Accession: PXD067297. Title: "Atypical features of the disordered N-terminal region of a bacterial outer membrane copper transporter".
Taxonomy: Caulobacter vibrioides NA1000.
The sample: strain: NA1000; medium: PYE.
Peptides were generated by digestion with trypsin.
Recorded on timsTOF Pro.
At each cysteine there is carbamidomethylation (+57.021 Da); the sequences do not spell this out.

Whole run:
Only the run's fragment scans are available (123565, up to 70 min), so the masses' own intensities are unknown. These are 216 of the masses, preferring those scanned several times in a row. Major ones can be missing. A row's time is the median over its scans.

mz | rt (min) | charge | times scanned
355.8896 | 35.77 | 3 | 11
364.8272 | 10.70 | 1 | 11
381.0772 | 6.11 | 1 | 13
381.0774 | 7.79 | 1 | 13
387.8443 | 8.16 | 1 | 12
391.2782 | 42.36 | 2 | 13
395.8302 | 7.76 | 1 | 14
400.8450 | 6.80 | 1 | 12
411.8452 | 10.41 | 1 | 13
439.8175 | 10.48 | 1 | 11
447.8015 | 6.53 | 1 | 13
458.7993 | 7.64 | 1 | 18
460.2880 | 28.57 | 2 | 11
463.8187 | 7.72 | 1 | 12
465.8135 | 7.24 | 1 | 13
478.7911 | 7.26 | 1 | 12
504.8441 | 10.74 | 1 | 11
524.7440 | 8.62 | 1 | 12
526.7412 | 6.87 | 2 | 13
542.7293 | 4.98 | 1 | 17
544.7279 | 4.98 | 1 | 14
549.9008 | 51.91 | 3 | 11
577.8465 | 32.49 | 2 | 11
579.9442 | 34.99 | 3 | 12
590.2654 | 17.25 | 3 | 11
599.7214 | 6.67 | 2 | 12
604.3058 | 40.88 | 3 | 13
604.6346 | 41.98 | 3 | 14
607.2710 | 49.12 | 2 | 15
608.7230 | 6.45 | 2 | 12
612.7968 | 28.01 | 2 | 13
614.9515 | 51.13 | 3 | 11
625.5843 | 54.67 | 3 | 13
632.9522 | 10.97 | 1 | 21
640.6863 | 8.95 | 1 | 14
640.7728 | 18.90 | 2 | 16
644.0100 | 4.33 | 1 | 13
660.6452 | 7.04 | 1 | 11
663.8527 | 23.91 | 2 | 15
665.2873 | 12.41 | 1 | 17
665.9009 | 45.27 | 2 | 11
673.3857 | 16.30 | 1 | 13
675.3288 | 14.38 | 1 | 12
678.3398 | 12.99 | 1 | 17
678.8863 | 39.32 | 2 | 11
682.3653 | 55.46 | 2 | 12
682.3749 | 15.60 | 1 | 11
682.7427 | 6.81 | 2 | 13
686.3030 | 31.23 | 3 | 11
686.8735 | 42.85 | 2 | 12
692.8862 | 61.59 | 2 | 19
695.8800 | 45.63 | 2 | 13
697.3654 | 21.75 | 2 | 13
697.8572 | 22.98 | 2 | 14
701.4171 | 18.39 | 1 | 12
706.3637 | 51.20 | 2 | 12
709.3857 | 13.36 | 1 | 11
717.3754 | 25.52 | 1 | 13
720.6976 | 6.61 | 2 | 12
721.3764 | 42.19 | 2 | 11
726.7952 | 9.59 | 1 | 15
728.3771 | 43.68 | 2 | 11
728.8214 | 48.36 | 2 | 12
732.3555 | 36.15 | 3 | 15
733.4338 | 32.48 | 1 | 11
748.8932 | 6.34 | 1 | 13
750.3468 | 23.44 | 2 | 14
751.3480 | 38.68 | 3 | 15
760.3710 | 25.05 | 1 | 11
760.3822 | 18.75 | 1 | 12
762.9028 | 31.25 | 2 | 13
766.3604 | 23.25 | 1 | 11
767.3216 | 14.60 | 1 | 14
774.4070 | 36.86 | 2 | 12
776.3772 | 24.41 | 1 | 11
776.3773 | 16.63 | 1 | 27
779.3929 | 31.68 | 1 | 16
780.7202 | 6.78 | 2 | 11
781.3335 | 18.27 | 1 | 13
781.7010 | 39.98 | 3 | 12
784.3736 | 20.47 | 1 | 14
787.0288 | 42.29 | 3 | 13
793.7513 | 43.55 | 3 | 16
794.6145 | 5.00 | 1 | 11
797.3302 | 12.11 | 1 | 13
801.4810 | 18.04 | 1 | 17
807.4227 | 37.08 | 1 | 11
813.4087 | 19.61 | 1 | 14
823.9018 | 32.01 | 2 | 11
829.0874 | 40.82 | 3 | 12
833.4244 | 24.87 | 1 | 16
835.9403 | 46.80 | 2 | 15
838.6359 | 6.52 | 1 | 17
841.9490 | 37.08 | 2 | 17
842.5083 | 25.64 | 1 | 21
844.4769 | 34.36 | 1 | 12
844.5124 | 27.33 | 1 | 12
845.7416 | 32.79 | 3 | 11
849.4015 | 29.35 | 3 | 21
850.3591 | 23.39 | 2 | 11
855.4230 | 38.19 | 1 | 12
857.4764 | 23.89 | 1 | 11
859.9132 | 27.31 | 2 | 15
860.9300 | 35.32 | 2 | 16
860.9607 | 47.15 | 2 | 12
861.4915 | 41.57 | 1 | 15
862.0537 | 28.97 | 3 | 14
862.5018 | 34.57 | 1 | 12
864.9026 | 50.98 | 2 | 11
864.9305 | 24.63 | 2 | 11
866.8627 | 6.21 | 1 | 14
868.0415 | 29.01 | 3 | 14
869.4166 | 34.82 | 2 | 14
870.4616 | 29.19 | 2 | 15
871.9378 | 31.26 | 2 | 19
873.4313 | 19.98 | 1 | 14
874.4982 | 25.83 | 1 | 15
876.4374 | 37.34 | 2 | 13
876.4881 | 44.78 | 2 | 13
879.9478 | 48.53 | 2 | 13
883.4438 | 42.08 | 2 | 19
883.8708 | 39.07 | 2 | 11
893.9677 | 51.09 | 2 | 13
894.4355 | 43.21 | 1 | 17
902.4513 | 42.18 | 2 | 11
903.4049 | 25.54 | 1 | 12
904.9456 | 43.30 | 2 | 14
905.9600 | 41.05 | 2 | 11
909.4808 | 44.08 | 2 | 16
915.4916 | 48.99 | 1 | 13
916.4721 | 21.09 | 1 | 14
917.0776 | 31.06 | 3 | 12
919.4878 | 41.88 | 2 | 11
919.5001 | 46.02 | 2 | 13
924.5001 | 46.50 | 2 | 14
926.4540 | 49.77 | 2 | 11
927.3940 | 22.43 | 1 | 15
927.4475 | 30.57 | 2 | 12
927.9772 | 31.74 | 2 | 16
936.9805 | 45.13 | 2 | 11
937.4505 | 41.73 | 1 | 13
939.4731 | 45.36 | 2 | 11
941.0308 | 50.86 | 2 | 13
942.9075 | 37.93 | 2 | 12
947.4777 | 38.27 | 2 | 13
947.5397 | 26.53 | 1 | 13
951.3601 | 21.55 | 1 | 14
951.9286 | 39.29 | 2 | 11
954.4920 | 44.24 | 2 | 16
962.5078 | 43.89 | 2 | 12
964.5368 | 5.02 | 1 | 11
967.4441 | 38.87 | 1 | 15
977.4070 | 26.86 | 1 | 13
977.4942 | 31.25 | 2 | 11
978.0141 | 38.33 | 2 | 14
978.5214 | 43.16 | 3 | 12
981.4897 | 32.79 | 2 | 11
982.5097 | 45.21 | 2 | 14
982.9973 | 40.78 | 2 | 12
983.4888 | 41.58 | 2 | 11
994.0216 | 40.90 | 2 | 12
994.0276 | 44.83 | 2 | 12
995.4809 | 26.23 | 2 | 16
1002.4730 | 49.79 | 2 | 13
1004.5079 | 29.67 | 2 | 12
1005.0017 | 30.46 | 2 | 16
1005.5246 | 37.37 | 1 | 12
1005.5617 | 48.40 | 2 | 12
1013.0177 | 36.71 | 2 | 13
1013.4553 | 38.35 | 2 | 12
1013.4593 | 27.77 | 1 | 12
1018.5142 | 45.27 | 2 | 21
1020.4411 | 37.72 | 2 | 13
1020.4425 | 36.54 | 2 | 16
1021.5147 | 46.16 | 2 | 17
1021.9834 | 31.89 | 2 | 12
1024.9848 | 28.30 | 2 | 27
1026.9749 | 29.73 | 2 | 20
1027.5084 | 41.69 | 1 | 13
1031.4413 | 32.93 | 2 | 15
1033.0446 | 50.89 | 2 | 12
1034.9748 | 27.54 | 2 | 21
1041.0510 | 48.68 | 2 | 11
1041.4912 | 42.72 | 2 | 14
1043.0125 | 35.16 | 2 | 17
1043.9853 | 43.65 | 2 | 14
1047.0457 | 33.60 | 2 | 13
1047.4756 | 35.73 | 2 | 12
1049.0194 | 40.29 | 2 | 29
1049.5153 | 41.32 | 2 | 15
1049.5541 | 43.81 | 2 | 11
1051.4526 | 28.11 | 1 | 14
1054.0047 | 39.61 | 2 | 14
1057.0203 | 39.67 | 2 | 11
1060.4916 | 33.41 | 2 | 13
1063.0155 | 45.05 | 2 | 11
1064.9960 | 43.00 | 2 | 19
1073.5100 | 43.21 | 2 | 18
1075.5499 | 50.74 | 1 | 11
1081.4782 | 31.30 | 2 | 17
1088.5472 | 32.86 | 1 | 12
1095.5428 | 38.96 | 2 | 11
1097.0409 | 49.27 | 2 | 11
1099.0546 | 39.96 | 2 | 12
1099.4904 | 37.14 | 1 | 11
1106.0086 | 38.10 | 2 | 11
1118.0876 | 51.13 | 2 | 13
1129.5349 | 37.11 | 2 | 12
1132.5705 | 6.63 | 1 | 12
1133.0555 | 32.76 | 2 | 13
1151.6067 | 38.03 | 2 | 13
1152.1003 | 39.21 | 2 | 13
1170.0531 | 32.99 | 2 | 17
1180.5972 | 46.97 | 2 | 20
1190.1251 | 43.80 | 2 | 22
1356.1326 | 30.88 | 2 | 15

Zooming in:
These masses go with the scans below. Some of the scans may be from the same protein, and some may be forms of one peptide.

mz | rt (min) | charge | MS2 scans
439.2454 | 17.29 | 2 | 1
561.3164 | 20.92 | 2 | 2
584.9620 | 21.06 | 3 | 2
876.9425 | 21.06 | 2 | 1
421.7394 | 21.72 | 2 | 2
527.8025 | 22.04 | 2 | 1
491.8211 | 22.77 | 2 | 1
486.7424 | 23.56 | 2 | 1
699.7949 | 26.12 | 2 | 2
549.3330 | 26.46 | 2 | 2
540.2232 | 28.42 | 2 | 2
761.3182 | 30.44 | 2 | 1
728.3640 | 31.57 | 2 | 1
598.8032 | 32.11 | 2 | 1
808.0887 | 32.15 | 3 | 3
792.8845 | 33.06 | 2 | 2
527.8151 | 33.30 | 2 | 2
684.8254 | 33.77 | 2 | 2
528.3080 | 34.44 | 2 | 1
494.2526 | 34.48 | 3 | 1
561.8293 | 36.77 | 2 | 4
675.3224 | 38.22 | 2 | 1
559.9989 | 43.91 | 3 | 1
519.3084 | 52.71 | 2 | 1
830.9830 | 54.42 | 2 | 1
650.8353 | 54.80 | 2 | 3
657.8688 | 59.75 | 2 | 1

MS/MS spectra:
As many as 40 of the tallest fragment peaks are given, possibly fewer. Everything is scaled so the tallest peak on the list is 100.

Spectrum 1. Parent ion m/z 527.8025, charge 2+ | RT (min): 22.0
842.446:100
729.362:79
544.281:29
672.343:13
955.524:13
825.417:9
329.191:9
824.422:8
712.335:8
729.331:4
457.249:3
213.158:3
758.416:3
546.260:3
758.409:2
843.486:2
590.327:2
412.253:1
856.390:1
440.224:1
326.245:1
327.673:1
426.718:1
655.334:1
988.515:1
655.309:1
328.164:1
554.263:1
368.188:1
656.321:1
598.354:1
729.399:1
Annotated peaks: {"y3": 329.191, "y4": 457.249, "y5": 544.281, "y6": 672.343, "y7": 729.362, "y8": 842.446, "y9": 955.524, "b2": 213.158, "b3": 326.245, "b6": 598.354, "y4-NH3": 440.224, "y6-NH3": 655.309, "y6-H2O++": 327.673, "y6-NH3++": 328.164, "y7-NH3": 712.335, "y8-H2O": 824.422, "y8-NH3": 825.417, "int. LLGQ": 412.253}
Candidate sequences:
* VLLGQSQGPR (99%)

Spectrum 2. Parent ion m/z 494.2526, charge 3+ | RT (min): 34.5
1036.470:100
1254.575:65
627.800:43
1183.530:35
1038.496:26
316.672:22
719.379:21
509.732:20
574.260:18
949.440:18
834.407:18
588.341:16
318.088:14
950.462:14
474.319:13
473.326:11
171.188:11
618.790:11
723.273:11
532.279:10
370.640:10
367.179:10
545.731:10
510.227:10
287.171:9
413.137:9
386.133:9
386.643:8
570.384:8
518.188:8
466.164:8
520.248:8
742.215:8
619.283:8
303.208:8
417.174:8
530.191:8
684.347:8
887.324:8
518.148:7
Annotated peaks: {"y4": 473.326, "y5": 588.341, "y6": 719.379, "y7": 834.407, "y8": 949.440, "y9": 1036.470, "y10": 1183.530, "y11": 1254.575, "y11++": 627.800, "y12++": 684.347, "y9-H2O++": 509.732, "y9-NH3++": 510.227, "y11-H2O++": 618.790, "y11-NH3++": 619.283}
Candidate sequences:
* LIAFSDDMDGLRK (99%)

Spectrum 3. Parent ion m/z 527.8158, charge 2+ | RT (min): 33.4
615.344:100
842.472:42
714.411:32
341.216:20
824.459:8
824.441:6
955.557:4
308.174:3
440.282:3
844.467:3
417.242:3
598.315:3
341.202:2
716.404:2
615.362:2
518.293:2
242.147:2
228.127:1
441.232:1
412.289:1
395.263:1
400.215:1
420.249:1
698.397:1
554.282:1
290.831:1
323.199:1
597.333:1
Annotated peaks: {"y3": 417.242, "y4": 518.293, "y5": 615.344, "y5++": 308.174, "y6": 714.411, "y7": 842.472, "y8": 955.557, "b3": 341.216, "b4": 440.282, "y3-NH3": 400.215, "y5-H2O": 597.333, "y5-NH3": 598.315, "y7-H2O": 824.459, "a4": 412.289, "int. LQ": 242.147, "int. PTLE": 441.232}
Candidate sequences:
* VLQVPTLER (99%)

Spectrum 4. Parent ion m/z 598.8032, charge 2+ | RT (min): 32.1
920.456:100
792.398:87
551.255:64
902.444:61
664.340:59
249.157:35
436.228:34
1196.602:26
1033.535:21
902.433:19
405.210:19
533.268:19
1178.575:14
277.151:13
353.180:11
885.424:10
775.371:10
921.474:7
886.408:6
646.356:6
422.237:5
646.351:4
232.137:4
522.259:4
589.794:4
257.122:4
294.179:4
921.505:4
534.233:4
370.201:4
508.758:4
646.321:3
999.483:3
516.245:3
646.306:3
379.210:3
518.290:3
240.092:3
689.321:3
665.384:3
Annotated peaks: {"y2": 232.137, "y3": 379.210, "y4": 436.228, "y5": 551.255, "y6": 664.340, "y7": 792.398, "y8": 920.456, "y9": 1033.535, "b2": 277.151, "b3": 405.210, "b4": 533.268, "b5": 646.356, "y5-NH3": 534.233, "y6-H2O": 646.321, "y7-NH3": 775.371, "y8-H2O": 902.444, "y9-NH3++": 508.758, "b4-NH3": 516.245, "a2": 249.157, "prec-H2O++": 589.794, "prec": 1196.602, "int. QQ": 257.122}
Candidate sequences:
* YLQQLDGFGR (99%)

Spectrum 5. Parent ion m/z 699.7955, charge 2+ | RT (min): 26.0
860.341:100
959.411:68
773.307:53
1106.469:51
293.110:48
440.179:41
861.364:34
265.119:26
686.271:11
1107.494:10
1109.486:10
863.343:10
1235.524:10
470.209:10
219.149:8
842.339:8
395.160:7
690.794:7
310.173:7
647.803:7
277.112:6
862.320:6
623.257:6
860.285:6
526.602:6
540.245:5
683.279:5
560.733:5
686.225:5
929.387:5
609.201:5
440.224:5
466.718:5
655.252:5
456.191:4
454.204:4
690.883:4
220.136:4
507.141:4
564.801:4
Annotated peaks: {"y2": 310.173, "y3": 470.209, "y5": 686.271, "y6": 773.307, "y7": 860.341, "y8": 959.411, "y9": 1106.469, "y10": 1235.524, "b2": 293.110, "b3": 440.179, "b8": 929.387, "y7-H2O": 842.339, "a2": 265.119, "prec-H2O++": 690.794}
Candidate sequences:
* YEFVSSTDCYK (99%)

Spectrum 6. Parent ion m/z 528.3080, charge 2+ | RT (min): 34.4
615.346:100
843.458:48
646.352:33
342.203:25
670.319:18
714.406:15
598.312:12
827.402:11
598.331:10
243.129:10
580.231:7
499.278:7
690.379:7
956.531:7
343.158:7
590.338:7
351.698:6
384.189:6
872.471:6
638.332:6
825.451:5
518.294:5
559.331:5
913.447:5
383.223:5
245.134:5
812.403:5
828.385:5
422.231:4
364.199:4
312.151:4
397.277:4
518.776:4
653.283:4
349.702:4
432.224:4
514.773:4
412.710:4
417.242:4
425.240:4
Against scan 3, the neutral mass is about 0.98 Da heavier. The peaks in common include that scan's y3, y4, y5 and y6. Shifted by that mass: that scan's b3 to 342.203, y7 to 843.458, y8 to 956.531.
Annotated peaks: {"y3": 417.242, "y4": 518.294, "y5": 615.346, "y6": 714.406, "y7": 843.458, "y7++": 422.231, "y8": 956.531, "b3": 342.203, "y5-NH3": 598.312, "y7-H2O": 825.451}
Candidate sequences:
* VLQ[Deamidated]VPTLER (99%)

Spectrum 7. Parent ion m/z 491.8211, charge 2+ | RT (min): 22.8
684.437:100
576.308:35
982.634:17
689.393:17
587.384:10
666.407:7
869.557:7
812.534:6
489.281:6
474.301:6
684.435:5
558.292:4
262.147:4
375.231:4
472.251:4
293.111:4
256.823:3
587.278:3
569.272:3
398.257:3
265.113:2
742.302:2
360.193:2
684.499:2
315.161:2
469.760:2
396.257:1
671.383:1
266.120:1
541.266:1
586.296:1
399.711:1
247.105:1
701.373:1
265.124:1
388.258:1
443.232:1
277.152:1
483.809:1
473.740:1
Annotated peaks: {"y4": 474.301, "y5": 587.384, "y6": 684.437, "y7": 812.534, "y8": 869.557, "b4": 396.257, "y7-NH3++": 398.257, "prec": 982.634}
Candidate sequences:
* LGKPLTVVR (99%)

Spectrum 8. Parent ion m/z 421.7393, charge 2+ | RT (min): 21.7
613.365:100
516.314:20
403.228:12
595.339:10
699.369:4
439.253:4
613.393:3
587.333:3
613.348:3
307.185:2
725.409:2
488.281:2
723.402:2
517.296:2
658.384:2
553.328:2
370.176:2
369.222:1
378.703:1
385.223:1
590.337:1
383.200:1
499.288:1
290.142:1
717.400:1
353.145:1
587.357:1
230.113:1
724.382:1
Annotated peaks: {"y2": 290.142, "y3": 403.228, "y4": 516.314, "y5": 613.365, "y5++": 307.185, "b2": 230.113, "b5": 553.328, "y3-H2O": 385.223, "y4-NH3": 499.288, "y6-H2O": 723.402, "y6-NH3": 724.382, "int. PLLD": 439.253}
Candidate sequences:
* TQPLLDR (95%)

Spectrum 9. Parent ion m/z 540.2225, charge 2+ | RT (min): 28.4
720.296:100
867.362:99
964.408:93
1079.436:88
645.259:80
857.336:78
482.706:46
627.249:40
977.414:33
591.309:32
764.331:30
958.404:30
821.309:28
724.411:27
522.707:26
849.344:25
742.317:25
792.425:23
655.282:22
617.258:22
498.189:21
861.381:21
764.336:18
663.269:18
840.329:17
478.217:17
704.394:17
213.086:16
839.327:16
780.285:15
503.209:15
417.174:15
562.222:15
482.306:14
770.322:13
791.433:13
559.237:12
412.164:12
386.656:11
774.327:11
Annotated peaks: {"y5": 562.222, "y6": 663.269, "y7": 720.296, "y8": 867.362, "y9": 964.408, "y9++": 482.706, "b2": 213.086, "b4": 417.174, "b6": 655.282, "b8": 857.336, "y6-H2O": 645.259, "y8-H2O": 849.344, "b8-H2O": 839.327, "prec": 1079.436}
Candidate sequences:
* DPFGTHDSFG (99%)

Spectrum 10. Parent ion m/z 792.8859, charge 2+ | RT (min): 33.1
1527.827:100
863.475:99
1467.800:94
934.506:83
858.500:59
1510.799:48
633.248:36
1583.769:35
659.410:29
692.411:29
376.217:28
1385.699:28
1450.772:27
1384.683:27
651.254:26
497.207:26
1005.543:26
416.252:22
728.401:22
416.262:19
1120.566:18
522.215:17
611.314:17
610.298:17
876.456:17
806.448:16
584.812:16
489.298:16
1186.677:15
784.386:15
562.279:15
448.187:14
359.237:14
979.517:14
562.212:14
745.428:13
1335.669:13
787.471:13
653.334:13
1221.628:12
Annotated peaks: {"y3": 359.237, "y4": 416.262, "y6": 692.411, "y7": 806.448, "y8": 863.475, "y9": 934.506, "y10": 1005.543, "y11": 1120.566, "y12": 1221.628, "y12++": 611.314, "y13": 1384.683, "b6": 651.254, "b5-H2O": 562.212, "b6-H2O": 633.248, "prec-NH3++": 784.386}
Candidate sequences:
* EAYTDAAGNYIGAIR (50%)
* EAYTDAAGNYIGALR (50%)
I/L variants: identical fragment masses.

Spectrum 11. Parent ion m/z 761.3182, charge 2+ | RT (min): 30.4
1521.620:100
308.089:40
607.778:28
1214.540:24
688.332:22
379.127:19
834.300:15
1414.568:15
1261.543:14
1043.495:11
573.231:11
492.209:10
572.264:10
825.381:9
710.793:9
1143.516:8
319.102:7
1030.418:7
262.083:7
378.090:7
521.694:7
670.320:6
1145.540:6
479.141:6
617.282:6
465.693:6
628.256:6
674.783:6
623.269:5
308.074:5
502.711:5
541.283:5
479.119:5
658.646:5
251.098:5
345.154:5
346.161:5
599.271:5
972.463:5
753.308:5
Annotated peaks: {"y2": 308.089, "y3": 379.127, "y4": 492.209, "y6": 688.332, "y7": 825.381, "y8": 972.463, "y9": 1043.495, "y12++": 710.793, "b2": 262.083, "b3": 319.102, "b4": 479.141, "b7": 834.300, "b9": 1030.418, "b10": 1143.516, "b10++": 572.264, "b11": 1214.540, "b11++": 607.778, "y6-H2O": 670.320, "prec": 1521.620, "int. CGC": 378.090}
Candidate sequences:
* TCGCAFHPVLACE (99%)

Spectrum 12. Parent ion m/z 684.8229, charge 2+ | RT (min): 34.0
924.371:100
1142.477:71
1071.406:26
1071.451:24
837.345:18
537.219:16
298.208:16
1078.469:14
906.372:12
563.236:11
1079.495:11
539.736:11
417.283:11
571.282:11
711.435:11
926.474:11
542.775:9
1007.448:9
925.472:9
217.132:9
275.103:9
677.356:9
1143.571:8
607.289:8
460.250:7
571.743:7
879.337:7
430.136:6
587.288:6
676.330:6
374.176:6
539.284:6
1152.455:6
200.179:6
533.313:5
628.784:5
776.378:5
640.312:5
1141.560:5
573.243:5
Relative to scan 2, the neutral mass is about 112.10 Da lighter. Shifted by that mass, divided by the ion's charge: that scan's y6 to 607.289 (y5 here), y8 to 837.345 (y7 here), y9 to 924.371 (y8 here), y11 to 1142.477 (y10 here), y11++ to 571.743 (y10++ here).
Annotated peaks: {"y4": 460.250, "y5": 607.289, "y7": 837.345, "y8": 924.371, "y9": 1071.451, "y10": 1142.477, "y10++": 571.743, "b3": 298.208, "y8-H2O": 906.372, "y9-CH4SO": 1007.448, "y10-NH3++": 563.236}
Candidate sequences:
* LIAFSDDM[Oxidation]DGLR (99%)

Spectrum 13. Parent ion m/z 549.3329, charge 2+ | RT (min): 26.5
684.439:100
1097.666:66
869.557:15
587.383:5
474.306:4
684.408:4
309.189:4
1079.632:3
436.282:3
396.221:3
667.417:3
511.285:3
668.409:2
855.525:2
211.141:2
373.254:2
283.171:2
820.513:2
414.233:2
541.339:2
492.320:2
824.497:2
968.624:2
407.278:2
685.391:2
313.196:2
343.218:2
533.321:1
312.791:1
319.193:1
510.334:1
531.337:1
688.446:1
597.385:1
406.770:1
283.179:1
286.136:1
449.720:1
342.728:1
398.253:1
Compared with scan 7, the neutral mass is about 115.02 Da heavier. Recurring here: that scan's y4, y5, y6 and y8. Shifted by that mass: that scan's b4 to 511.285 (b5 here).
Annotated peaks: {"y3": 373.254, "y4": 474.306, "y5": 587.383, "y6": 684.439, "y6++": 342.728, "y7++": 406.770, "y8": 869.557, "b3": 286.136, "b4": 414.233, "b5": 511.285, "b8": 824.497, "y6-NH3": 667.417, "y7-NH3++": 398.253, "b4-H2O": 396.221, "prec": 1097.666}
Candidate sequences:
* DLGKPLTVVR (99%)

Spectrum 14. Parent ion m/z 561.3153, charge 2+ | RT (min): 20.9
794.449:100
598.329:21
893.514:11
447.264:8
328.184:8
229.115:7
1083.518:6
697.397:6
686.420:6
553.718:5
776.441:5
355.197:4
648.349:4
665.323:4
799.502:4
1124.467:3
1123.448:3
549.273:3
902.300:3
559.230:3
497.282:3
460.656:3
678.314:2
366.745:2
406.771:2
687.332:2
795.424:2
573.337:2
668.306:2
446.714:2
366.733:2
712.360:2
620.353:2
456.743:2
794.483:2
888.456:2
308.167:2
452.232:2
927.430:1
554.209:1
Annotated peaks: {"y5": 497.282, "y6": 598.329, "y7": 697.397, "y8": 794.449, "y9": 893.514, "y9++": 447.264, "b2": 229.115, "b3": 328.184, "y8-H2O": 776.441, "int. PVTG": 355.197, "int. PVTGGH": 549.273}
Candidate sequences:
* VEVPVTGGHVK (99%)

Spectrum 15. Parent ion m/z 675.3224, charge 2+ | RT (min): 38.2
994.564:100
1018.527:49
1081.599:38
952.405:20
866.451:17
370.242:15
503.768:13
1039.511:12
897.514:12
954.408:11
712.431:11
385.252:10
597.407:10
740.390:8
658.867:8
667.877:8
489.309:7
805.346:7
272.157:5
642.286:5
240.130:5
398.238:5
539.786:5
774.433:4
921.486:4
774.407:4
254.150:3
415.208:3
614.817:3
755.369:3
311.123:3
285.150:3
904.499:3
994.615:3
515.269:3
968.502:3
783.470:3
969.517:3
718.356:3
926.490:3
Annotated peaks: {"y2": 311.123, "y8": 952.405, "b5": 398.238, "b11": 1039.511, "a5": 370.242}
Candidate sequences:
* ALGGVPPEGFNYE (40%)
* none of these (60%)

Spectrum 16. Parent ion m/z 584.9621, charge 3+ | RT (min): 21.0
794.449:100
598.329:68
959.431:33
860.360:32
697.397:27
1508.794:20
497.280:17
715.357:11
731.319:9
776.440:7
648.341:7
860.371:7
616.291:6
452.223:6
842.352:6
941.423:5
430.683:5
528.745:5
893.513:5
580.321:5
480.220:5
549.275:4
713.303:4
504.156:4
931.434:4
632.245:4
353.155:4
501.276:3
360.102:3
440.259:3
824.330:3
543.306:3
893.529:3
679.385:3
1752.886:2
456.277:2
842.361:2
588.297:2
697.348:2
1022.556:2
Relative to scan 14, the neutral mass is about 631.25 Da heavier. Shared peaks include that scan's y5, y6, y7, y8 and y9. Moved by the same mass: scan 14's b2 to 860.360 (b8 here), b3 to 959.431 (b9 here).
Annotated peaks: {"y4": 440.259, "y5": 497.280, "y6": 598.329, "y7": 697.397, "y8": 794.449, "y9": 893.513, "y10": 1022.556, "y15": 1508.794, "b3": 360.102, "b5": 504.156, "b6": 632.245, "b7": 731.319, "b8": 860.360, "b8++": 430.683, "b9": 959.431, "b9++": 480.220, "b10++": 528.745, "y6-H2O": 580.321, "y7-H2O": 679.385, "y8-H2O": 776.440, "b7-H2O": 713.303, "b8-H2O": 842.352, "b9-H2O": 941.423, "a9": 931.434, "int. TGGH": 353.155, "int. KVEV": 456.277, "int. PVTGGH": 549.275}
Candidate sequences:
* DEDGSKVEVPVTGGHVK (99%)

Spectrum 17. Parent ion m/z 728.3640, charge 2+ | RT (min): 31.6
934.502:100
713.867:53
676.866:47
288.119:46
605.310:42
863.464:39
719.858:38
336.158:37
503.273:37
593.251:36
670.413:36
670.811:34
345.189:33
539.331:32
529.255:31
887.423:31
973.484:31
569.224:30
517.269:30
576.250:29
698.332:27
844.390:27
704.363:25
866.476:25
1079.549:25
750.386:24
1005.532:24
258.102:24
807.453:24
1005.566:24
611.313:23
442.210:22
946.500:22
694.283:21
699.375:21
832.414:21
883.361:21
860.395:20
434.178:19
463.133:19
Annotated peaks: {"y8": 863.464, "y9": 934.502, "y10": 1005.532, "y10++": 503.273, "y12++": 611.313, "b6": 593.251}
Candidate sequences:
* AYTDAAGNYIGAIR (35%)
* AYTDAAGNYIGALR (35%)
* none of these (30%)
I/L variants: identical fragment masses.

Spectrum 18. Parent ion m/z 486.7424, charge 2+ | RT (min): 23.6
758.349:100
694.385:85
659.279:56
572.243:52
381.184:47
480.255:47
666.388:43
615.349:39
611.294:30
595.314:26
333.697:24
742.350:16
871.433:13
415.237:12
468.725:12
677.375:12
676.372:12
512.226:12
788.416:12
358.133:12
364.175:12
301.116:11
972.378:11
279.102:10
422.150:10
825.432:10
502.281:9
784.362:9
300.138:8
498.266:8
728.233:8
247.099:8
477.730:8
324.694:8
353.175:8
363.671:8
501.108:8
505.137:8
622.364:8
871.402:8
Annotated peaks: {"y2": 279.102, "y5": 572.243, "y6": 659.279, "y7": 758.349, "y8": 871.433, "b6": 595.314, "b7": 694.385, "b8": 825.432, "b7-H2O": 676.372, "a7": 666.388, "int. VSHG": 381.184}
Candidate sequences:
* TLVSHGVME (99%)

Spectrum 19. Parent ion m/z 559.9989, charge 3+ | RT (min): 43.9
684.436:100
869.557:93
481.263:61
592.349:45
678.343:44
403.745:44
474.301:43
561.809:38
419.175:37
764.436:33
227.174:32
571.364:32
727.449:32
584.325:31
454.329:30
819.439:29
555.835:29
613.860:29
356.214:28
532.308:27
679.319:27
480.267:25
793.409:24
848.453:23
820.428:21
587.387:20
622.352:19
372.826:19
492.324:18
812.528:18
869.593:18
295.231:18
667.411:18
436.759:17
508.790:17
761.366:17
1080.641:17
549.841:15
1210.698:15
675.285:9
Against scan 13, this peptide measures about 580.32 Da heavier. The peaks in common include that scan's y4, y5, y6 and y8.
Annotated peaks: {"y4": 474.301, "y5": 587.387, "y6": 684.436, "y7": 812.528, "y8": 869.557, "y11++": 613.860, "y6-NH3": 667.411, "y10-NH3": 1080.641, "b6-H2O": 678.343, "b6-NH3": 679.319, "b8-H2O": 848.453, "int. LIE": 356.214}
Candidate sequences:
* QPLIEDLGKPLTVVR (90%)

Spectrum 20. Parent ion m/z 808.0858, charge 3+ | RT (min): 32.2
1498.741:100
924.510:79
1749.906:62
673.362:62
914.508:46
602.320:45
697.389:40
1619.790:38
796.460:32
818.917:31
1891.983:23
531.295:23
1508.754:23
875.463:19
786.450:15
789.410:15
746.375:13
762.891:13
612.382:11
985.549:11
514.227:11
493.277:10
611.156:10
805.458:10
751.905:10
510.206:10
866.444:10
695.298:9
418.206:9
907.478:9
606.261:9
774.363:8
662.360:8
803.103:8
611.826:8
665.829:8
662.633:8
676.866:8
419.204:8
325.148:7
Annotated peaks: {"y3": 418.206, "y4": 531.295, "y5": 602.320, "y6": 673.362, "y7": 786.450, "y8": 914.508, "y9": 985.549, "y9++": 493.277, "y12++": 665.829, "y14": 1498.741, "b7": 697.389, "b8": 796.460, "b9": 924.510, "b15": 1508.754, "b16++": 818.917, "b17": 1749.906, "b17++": 875.463, "b19": 1891.983, "b9-NH3": 907.478, "b15-NH3++": 746.375, "b16-NH3": 1619.790, "b17-H2O++": 866.444}
Candidate sequences:
* DTGKPVVVQPAETDAQIAALNER (99%)

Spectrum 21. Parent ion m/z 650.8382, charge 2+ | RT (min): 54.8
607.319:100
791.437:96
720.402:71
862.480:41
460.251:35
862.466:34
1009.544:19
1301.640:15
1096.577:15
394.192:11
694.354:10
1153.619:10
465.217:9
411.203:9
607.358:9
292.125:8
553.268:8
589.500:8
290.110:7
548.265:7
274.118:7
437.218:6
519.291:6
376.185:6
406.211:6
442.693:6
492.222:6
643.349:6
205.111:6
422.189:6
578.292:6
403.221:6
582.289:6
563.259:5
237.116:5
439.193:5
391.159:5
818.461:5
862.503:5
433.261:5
Annotated peaks: {"y4": 460.251, "y5": 607.319, "y6": 720.402, "y7": 791.437, "y8": 862.480, "y9": 1009.544, "y10": 1096.577, "b3": 292.125, "b4": 439.193, "b7": 694.354, "b3-H2O": 274.118, "b5-H2O": 492.222, "b6-H2O": 563.259, "a4": 411.203}
Candidate sequences:
* FGSFAAIFGIDR (99%)

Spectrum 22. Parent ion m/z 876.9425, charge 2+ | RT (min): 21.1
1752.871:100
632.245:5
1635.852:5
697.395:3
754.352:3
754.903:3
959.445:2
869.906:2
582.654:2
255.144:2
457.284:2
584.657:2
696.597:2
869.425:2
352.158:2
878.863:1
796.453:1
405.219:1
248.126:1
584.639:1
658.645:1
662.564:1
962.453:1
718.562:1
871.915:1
Annotated peaks: {"y7": 697.395, "y15++": 754.903, "b6": 632.245, "b15++": 754.352, "prec": 1752.871}
Candidate sequences:
* DEDGSKVEVPVTGGHVK (80%)
* none of these (20%)

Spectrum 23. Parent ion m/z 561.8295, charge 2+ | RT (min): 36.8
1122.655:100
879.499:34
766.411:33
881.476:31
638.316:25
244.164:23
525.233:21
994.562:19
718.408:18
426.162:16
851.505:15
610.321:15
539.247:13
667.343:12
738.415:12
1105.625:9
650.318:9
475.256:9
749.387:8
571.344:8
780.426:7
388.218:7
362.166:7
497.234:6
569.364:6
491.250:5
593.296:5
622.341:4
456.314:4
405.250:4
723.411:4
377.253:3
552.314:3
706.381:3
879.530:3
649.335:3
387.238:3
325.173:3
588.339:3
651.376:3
Annotated peaks: {"y2": 244.164, "y4": 456.314, "y5": 571.344, "y6": 718.408, "y7": 881.476, "y8": 994.562, "b3": 405.250, "b4": 552.314, "b5": 667.343, "b6": 766.411, "b7": 879.499, "b3-H2O": 387.238, "b3-NH3": 388.218, "b5-H2O": 649.335, "b5-NH3": 650.318, "b5-H2O++": 325.173, "b6-NH3": 749.387, "a3": 377.253, "a6": 738.415, "a7": 851.505, "prec": 1122.655, "int. YFD": 426.162, "int. FDVI": 475.256, "int. YFDV": 525.233, "int. LYFD": 539.247}
Candidate sequences:
* KLYFDVIPK (99%)

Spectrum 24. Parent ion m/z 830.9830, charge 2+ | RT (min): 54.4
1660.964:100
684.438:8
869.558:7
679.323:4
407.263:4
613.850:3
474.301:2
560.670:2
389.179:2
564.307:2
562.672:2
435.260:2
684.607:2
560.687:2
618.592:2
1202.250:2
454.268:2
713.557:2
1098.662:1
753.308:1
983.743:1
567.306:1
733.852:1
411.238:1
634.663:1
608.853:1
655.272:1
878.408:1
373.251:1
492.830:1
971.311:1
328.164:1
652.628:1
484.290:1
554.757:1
Against scan 19, the neutral mass is about 17.02 Da lighter. Shared peaks include scan 19's y4, y6, y8 and y11++.
Annotated peaks: {"y3": 373.251, "y4": 474.301, "y6": 684.438, "y8": 869.558, "y11++": 613.850, "b4": 435.260, "b5": 564.307, "b6": 679.323, "a4": 407.263, "prec": 1660.964}
Candidate sequences:
* [Gln->pyro-Glu]-QPLIEDLGKPLTVVR (99%)

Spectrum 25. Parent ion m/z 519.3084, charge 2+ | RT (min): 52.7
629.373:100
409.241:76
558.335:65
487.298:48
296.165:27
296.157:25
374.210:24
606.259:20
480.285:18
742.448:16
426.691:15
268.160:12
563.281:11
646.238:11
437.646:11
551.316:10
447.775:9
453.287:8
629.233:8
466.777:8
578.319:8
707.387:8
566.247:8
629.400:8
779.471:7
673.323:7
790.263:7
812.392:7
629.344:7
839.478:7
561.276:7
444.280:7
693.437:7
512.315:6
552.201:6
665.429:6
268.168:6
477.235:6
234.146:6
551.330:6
Annotated peaks: {"y3": 374.210, "y4": 487.298, "y5": 558.335, "y6": 629.373, "y7": 742.448, "b3": 296.157, "b4": 409.241, "b5": 480.285, "b6": 551.316, "a3": 268.168}
Candidate sequences:
* [Gln->pyro-Glu]-QAILAALAQR (99%)

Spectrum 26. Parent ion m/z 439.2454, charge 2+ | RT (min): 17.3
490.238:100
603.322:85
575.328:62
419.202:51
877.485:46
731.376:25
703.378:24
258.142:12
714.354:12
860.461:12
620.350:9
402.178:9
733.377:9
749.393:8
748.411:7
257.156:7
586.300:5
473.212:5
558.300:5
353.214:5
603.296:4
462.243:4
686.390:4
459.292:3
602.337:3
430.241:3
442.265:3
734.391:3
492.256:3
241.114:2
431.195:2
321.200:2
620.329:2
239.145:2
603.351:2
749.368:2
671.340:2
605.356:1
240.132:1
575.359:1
Annotated peaks: {"y4": 459.292, "b3": 419.202, "b4": 490.238, "b5": 603.322, "b6": 731.376, "y2-NH3": 258.142, "y4-NH3": 442.265, "y6-H2O": 703.378, "b3-NH3": 402.178, "b4-NH3": 473.212, "b5-NH3": 586.300, "b6-NH3": 714.354, "a4": 462.243, "a5": 575.328, "prec-H2O++": 430.241, "prec": 877.485}
Candidate sequences:
* RFDAIQK (95%)

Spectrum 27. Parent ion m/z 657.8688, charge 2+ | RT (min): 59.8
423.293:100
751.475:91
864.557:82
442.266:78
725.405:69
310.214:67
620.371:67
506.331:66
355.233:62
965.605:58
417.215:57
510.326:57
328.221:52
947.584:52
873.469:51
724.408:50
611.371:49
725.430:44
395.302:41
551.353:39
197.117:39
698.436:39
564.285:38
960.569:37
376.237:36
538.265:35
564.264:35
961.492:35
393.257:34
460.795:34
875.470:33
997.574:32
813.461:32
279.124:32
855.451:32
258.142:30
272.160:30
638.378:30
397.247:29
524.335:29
Annotated peaks: {"y5": 564.264, "y8": 873.469, "b4": 355.233, "b5": 442.266, "b7": 638.378, "b8": 751.475, "b9": 864.557, "b10": 965.605, "y8-H2O": 855.451, "b7-H2O": 620.371, "b10-H2O": 947.584, "int. ALS": 272.160, "int. PVL": 310.214, "int. LLT": 328.221, "int. LSPV": 397.247, "int. LTMA": 417.215, "int. PVLL": 423.293}
Candidate sequences:
* GLALSPVLLTMAE (99%)

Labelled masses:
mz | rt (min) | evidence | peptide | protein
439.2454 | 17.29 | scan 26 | RFDAIQK | lysS
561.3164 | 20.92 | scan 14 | VEVPVTGGHVK | lysS
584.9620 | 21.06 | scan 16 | DEDGSKVEVPVTGGHVK | lysS
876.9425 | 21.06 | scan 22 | DEDGSKVEVPVTGGHVK (uncertain) | lysS, if the peptide is right
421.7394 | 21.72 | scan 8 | TQPLLDR | lysS
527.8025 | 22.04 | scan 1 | VLLGQSQGPR | lysS
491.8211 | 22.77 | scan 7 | LGKPLTVVR | lysS
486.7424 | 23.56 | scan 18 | TLVSHGVME | MarR-family transcriptional regulator (A0A0H3C601)
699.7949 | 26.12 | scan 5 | YEFVSSTDCYK | lysS
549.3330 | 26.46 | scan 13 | DLGKPLTVVR | lysS
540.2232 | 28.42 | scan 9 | DPFGTHDSFG | lysS
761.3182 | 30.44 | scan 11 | TCGCAFHPVLACE | MarR-family transcriptional regulator (A0A0H3C601)
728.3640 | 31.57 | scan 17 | AYTDAAGNYIGAIR (only a guess) | ybgF, if the peptide is right
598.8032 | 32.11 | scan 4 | YLQQLDGFGR | lysS
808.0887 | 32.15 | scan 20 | DTGKPVVVQPAETDAQIAALNER | ybgF
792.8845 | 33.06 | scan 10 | EAYTDAAGNYIGAIR (I or L uncertain) | ybgF
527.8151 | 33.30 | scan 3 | VLQVPTLER | lysS
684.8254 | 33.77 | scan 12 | LIAFSDDM[Oxidation]DGLR | lysS
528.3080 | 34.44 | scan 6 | VLQ[Deamidated]VPTLER | lysS
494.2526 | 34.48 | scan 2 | LIAFSDDMDGLRK | lysS
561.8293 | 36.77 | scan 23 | KLYFDVIPK | lysS
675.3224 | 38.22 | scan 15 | ALGGVPPEGFNYE (only a guess) | lysS, if the peptide is right
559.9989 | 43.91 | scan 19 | QPLIEDLGKPLTVVR | lysS
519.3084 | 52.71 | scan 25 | [Gln->pyro-Glu]-QAILAALAQR | TetR-family transcriptional regulator (A0A0H3C519)
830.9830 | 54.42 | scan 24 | [Gln->pyro-Glu]-QPLIEDLGKPLTVVR | lysS
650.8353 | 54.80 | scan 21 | FGSFAAIFGIDR | lysS
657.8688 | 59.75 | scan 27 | GLALSPVLLTMAE | MarR-family transcriptional regulator (A0A0H3C601)

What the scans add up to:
- Scans 1, 2, 3, 4, 5, 6, 7, 8, 9, 12, 13, 14, 16, 19, 21, 23, 24 and 26: 16 peptides of Lysine--tRNA ligase (lysS, B8GXH3). These scans cover residues 106-118, 127-151, 169-179, 193-199, 226-234, 245-261, 356-364, 369-378, 439-445 and 521-542 of its 552 residues. Scans 15 and 22 may belong here too.
- Scans 10 and 20: 2 peptides of Cell division coordinator CpoB (ybgF, A0A0H3CBB8). These scans cover residues 58-80 and 210-224 of its 284 residues. Scan 17 may belong here too.
- Scans 11, 18 and 27: 3 peptides of MarR-family transcriptional regulator (CCNA_00939, A0A0H3C601). These scans cover residues 60-68, 87-99 and 119-131 of its 167 residues.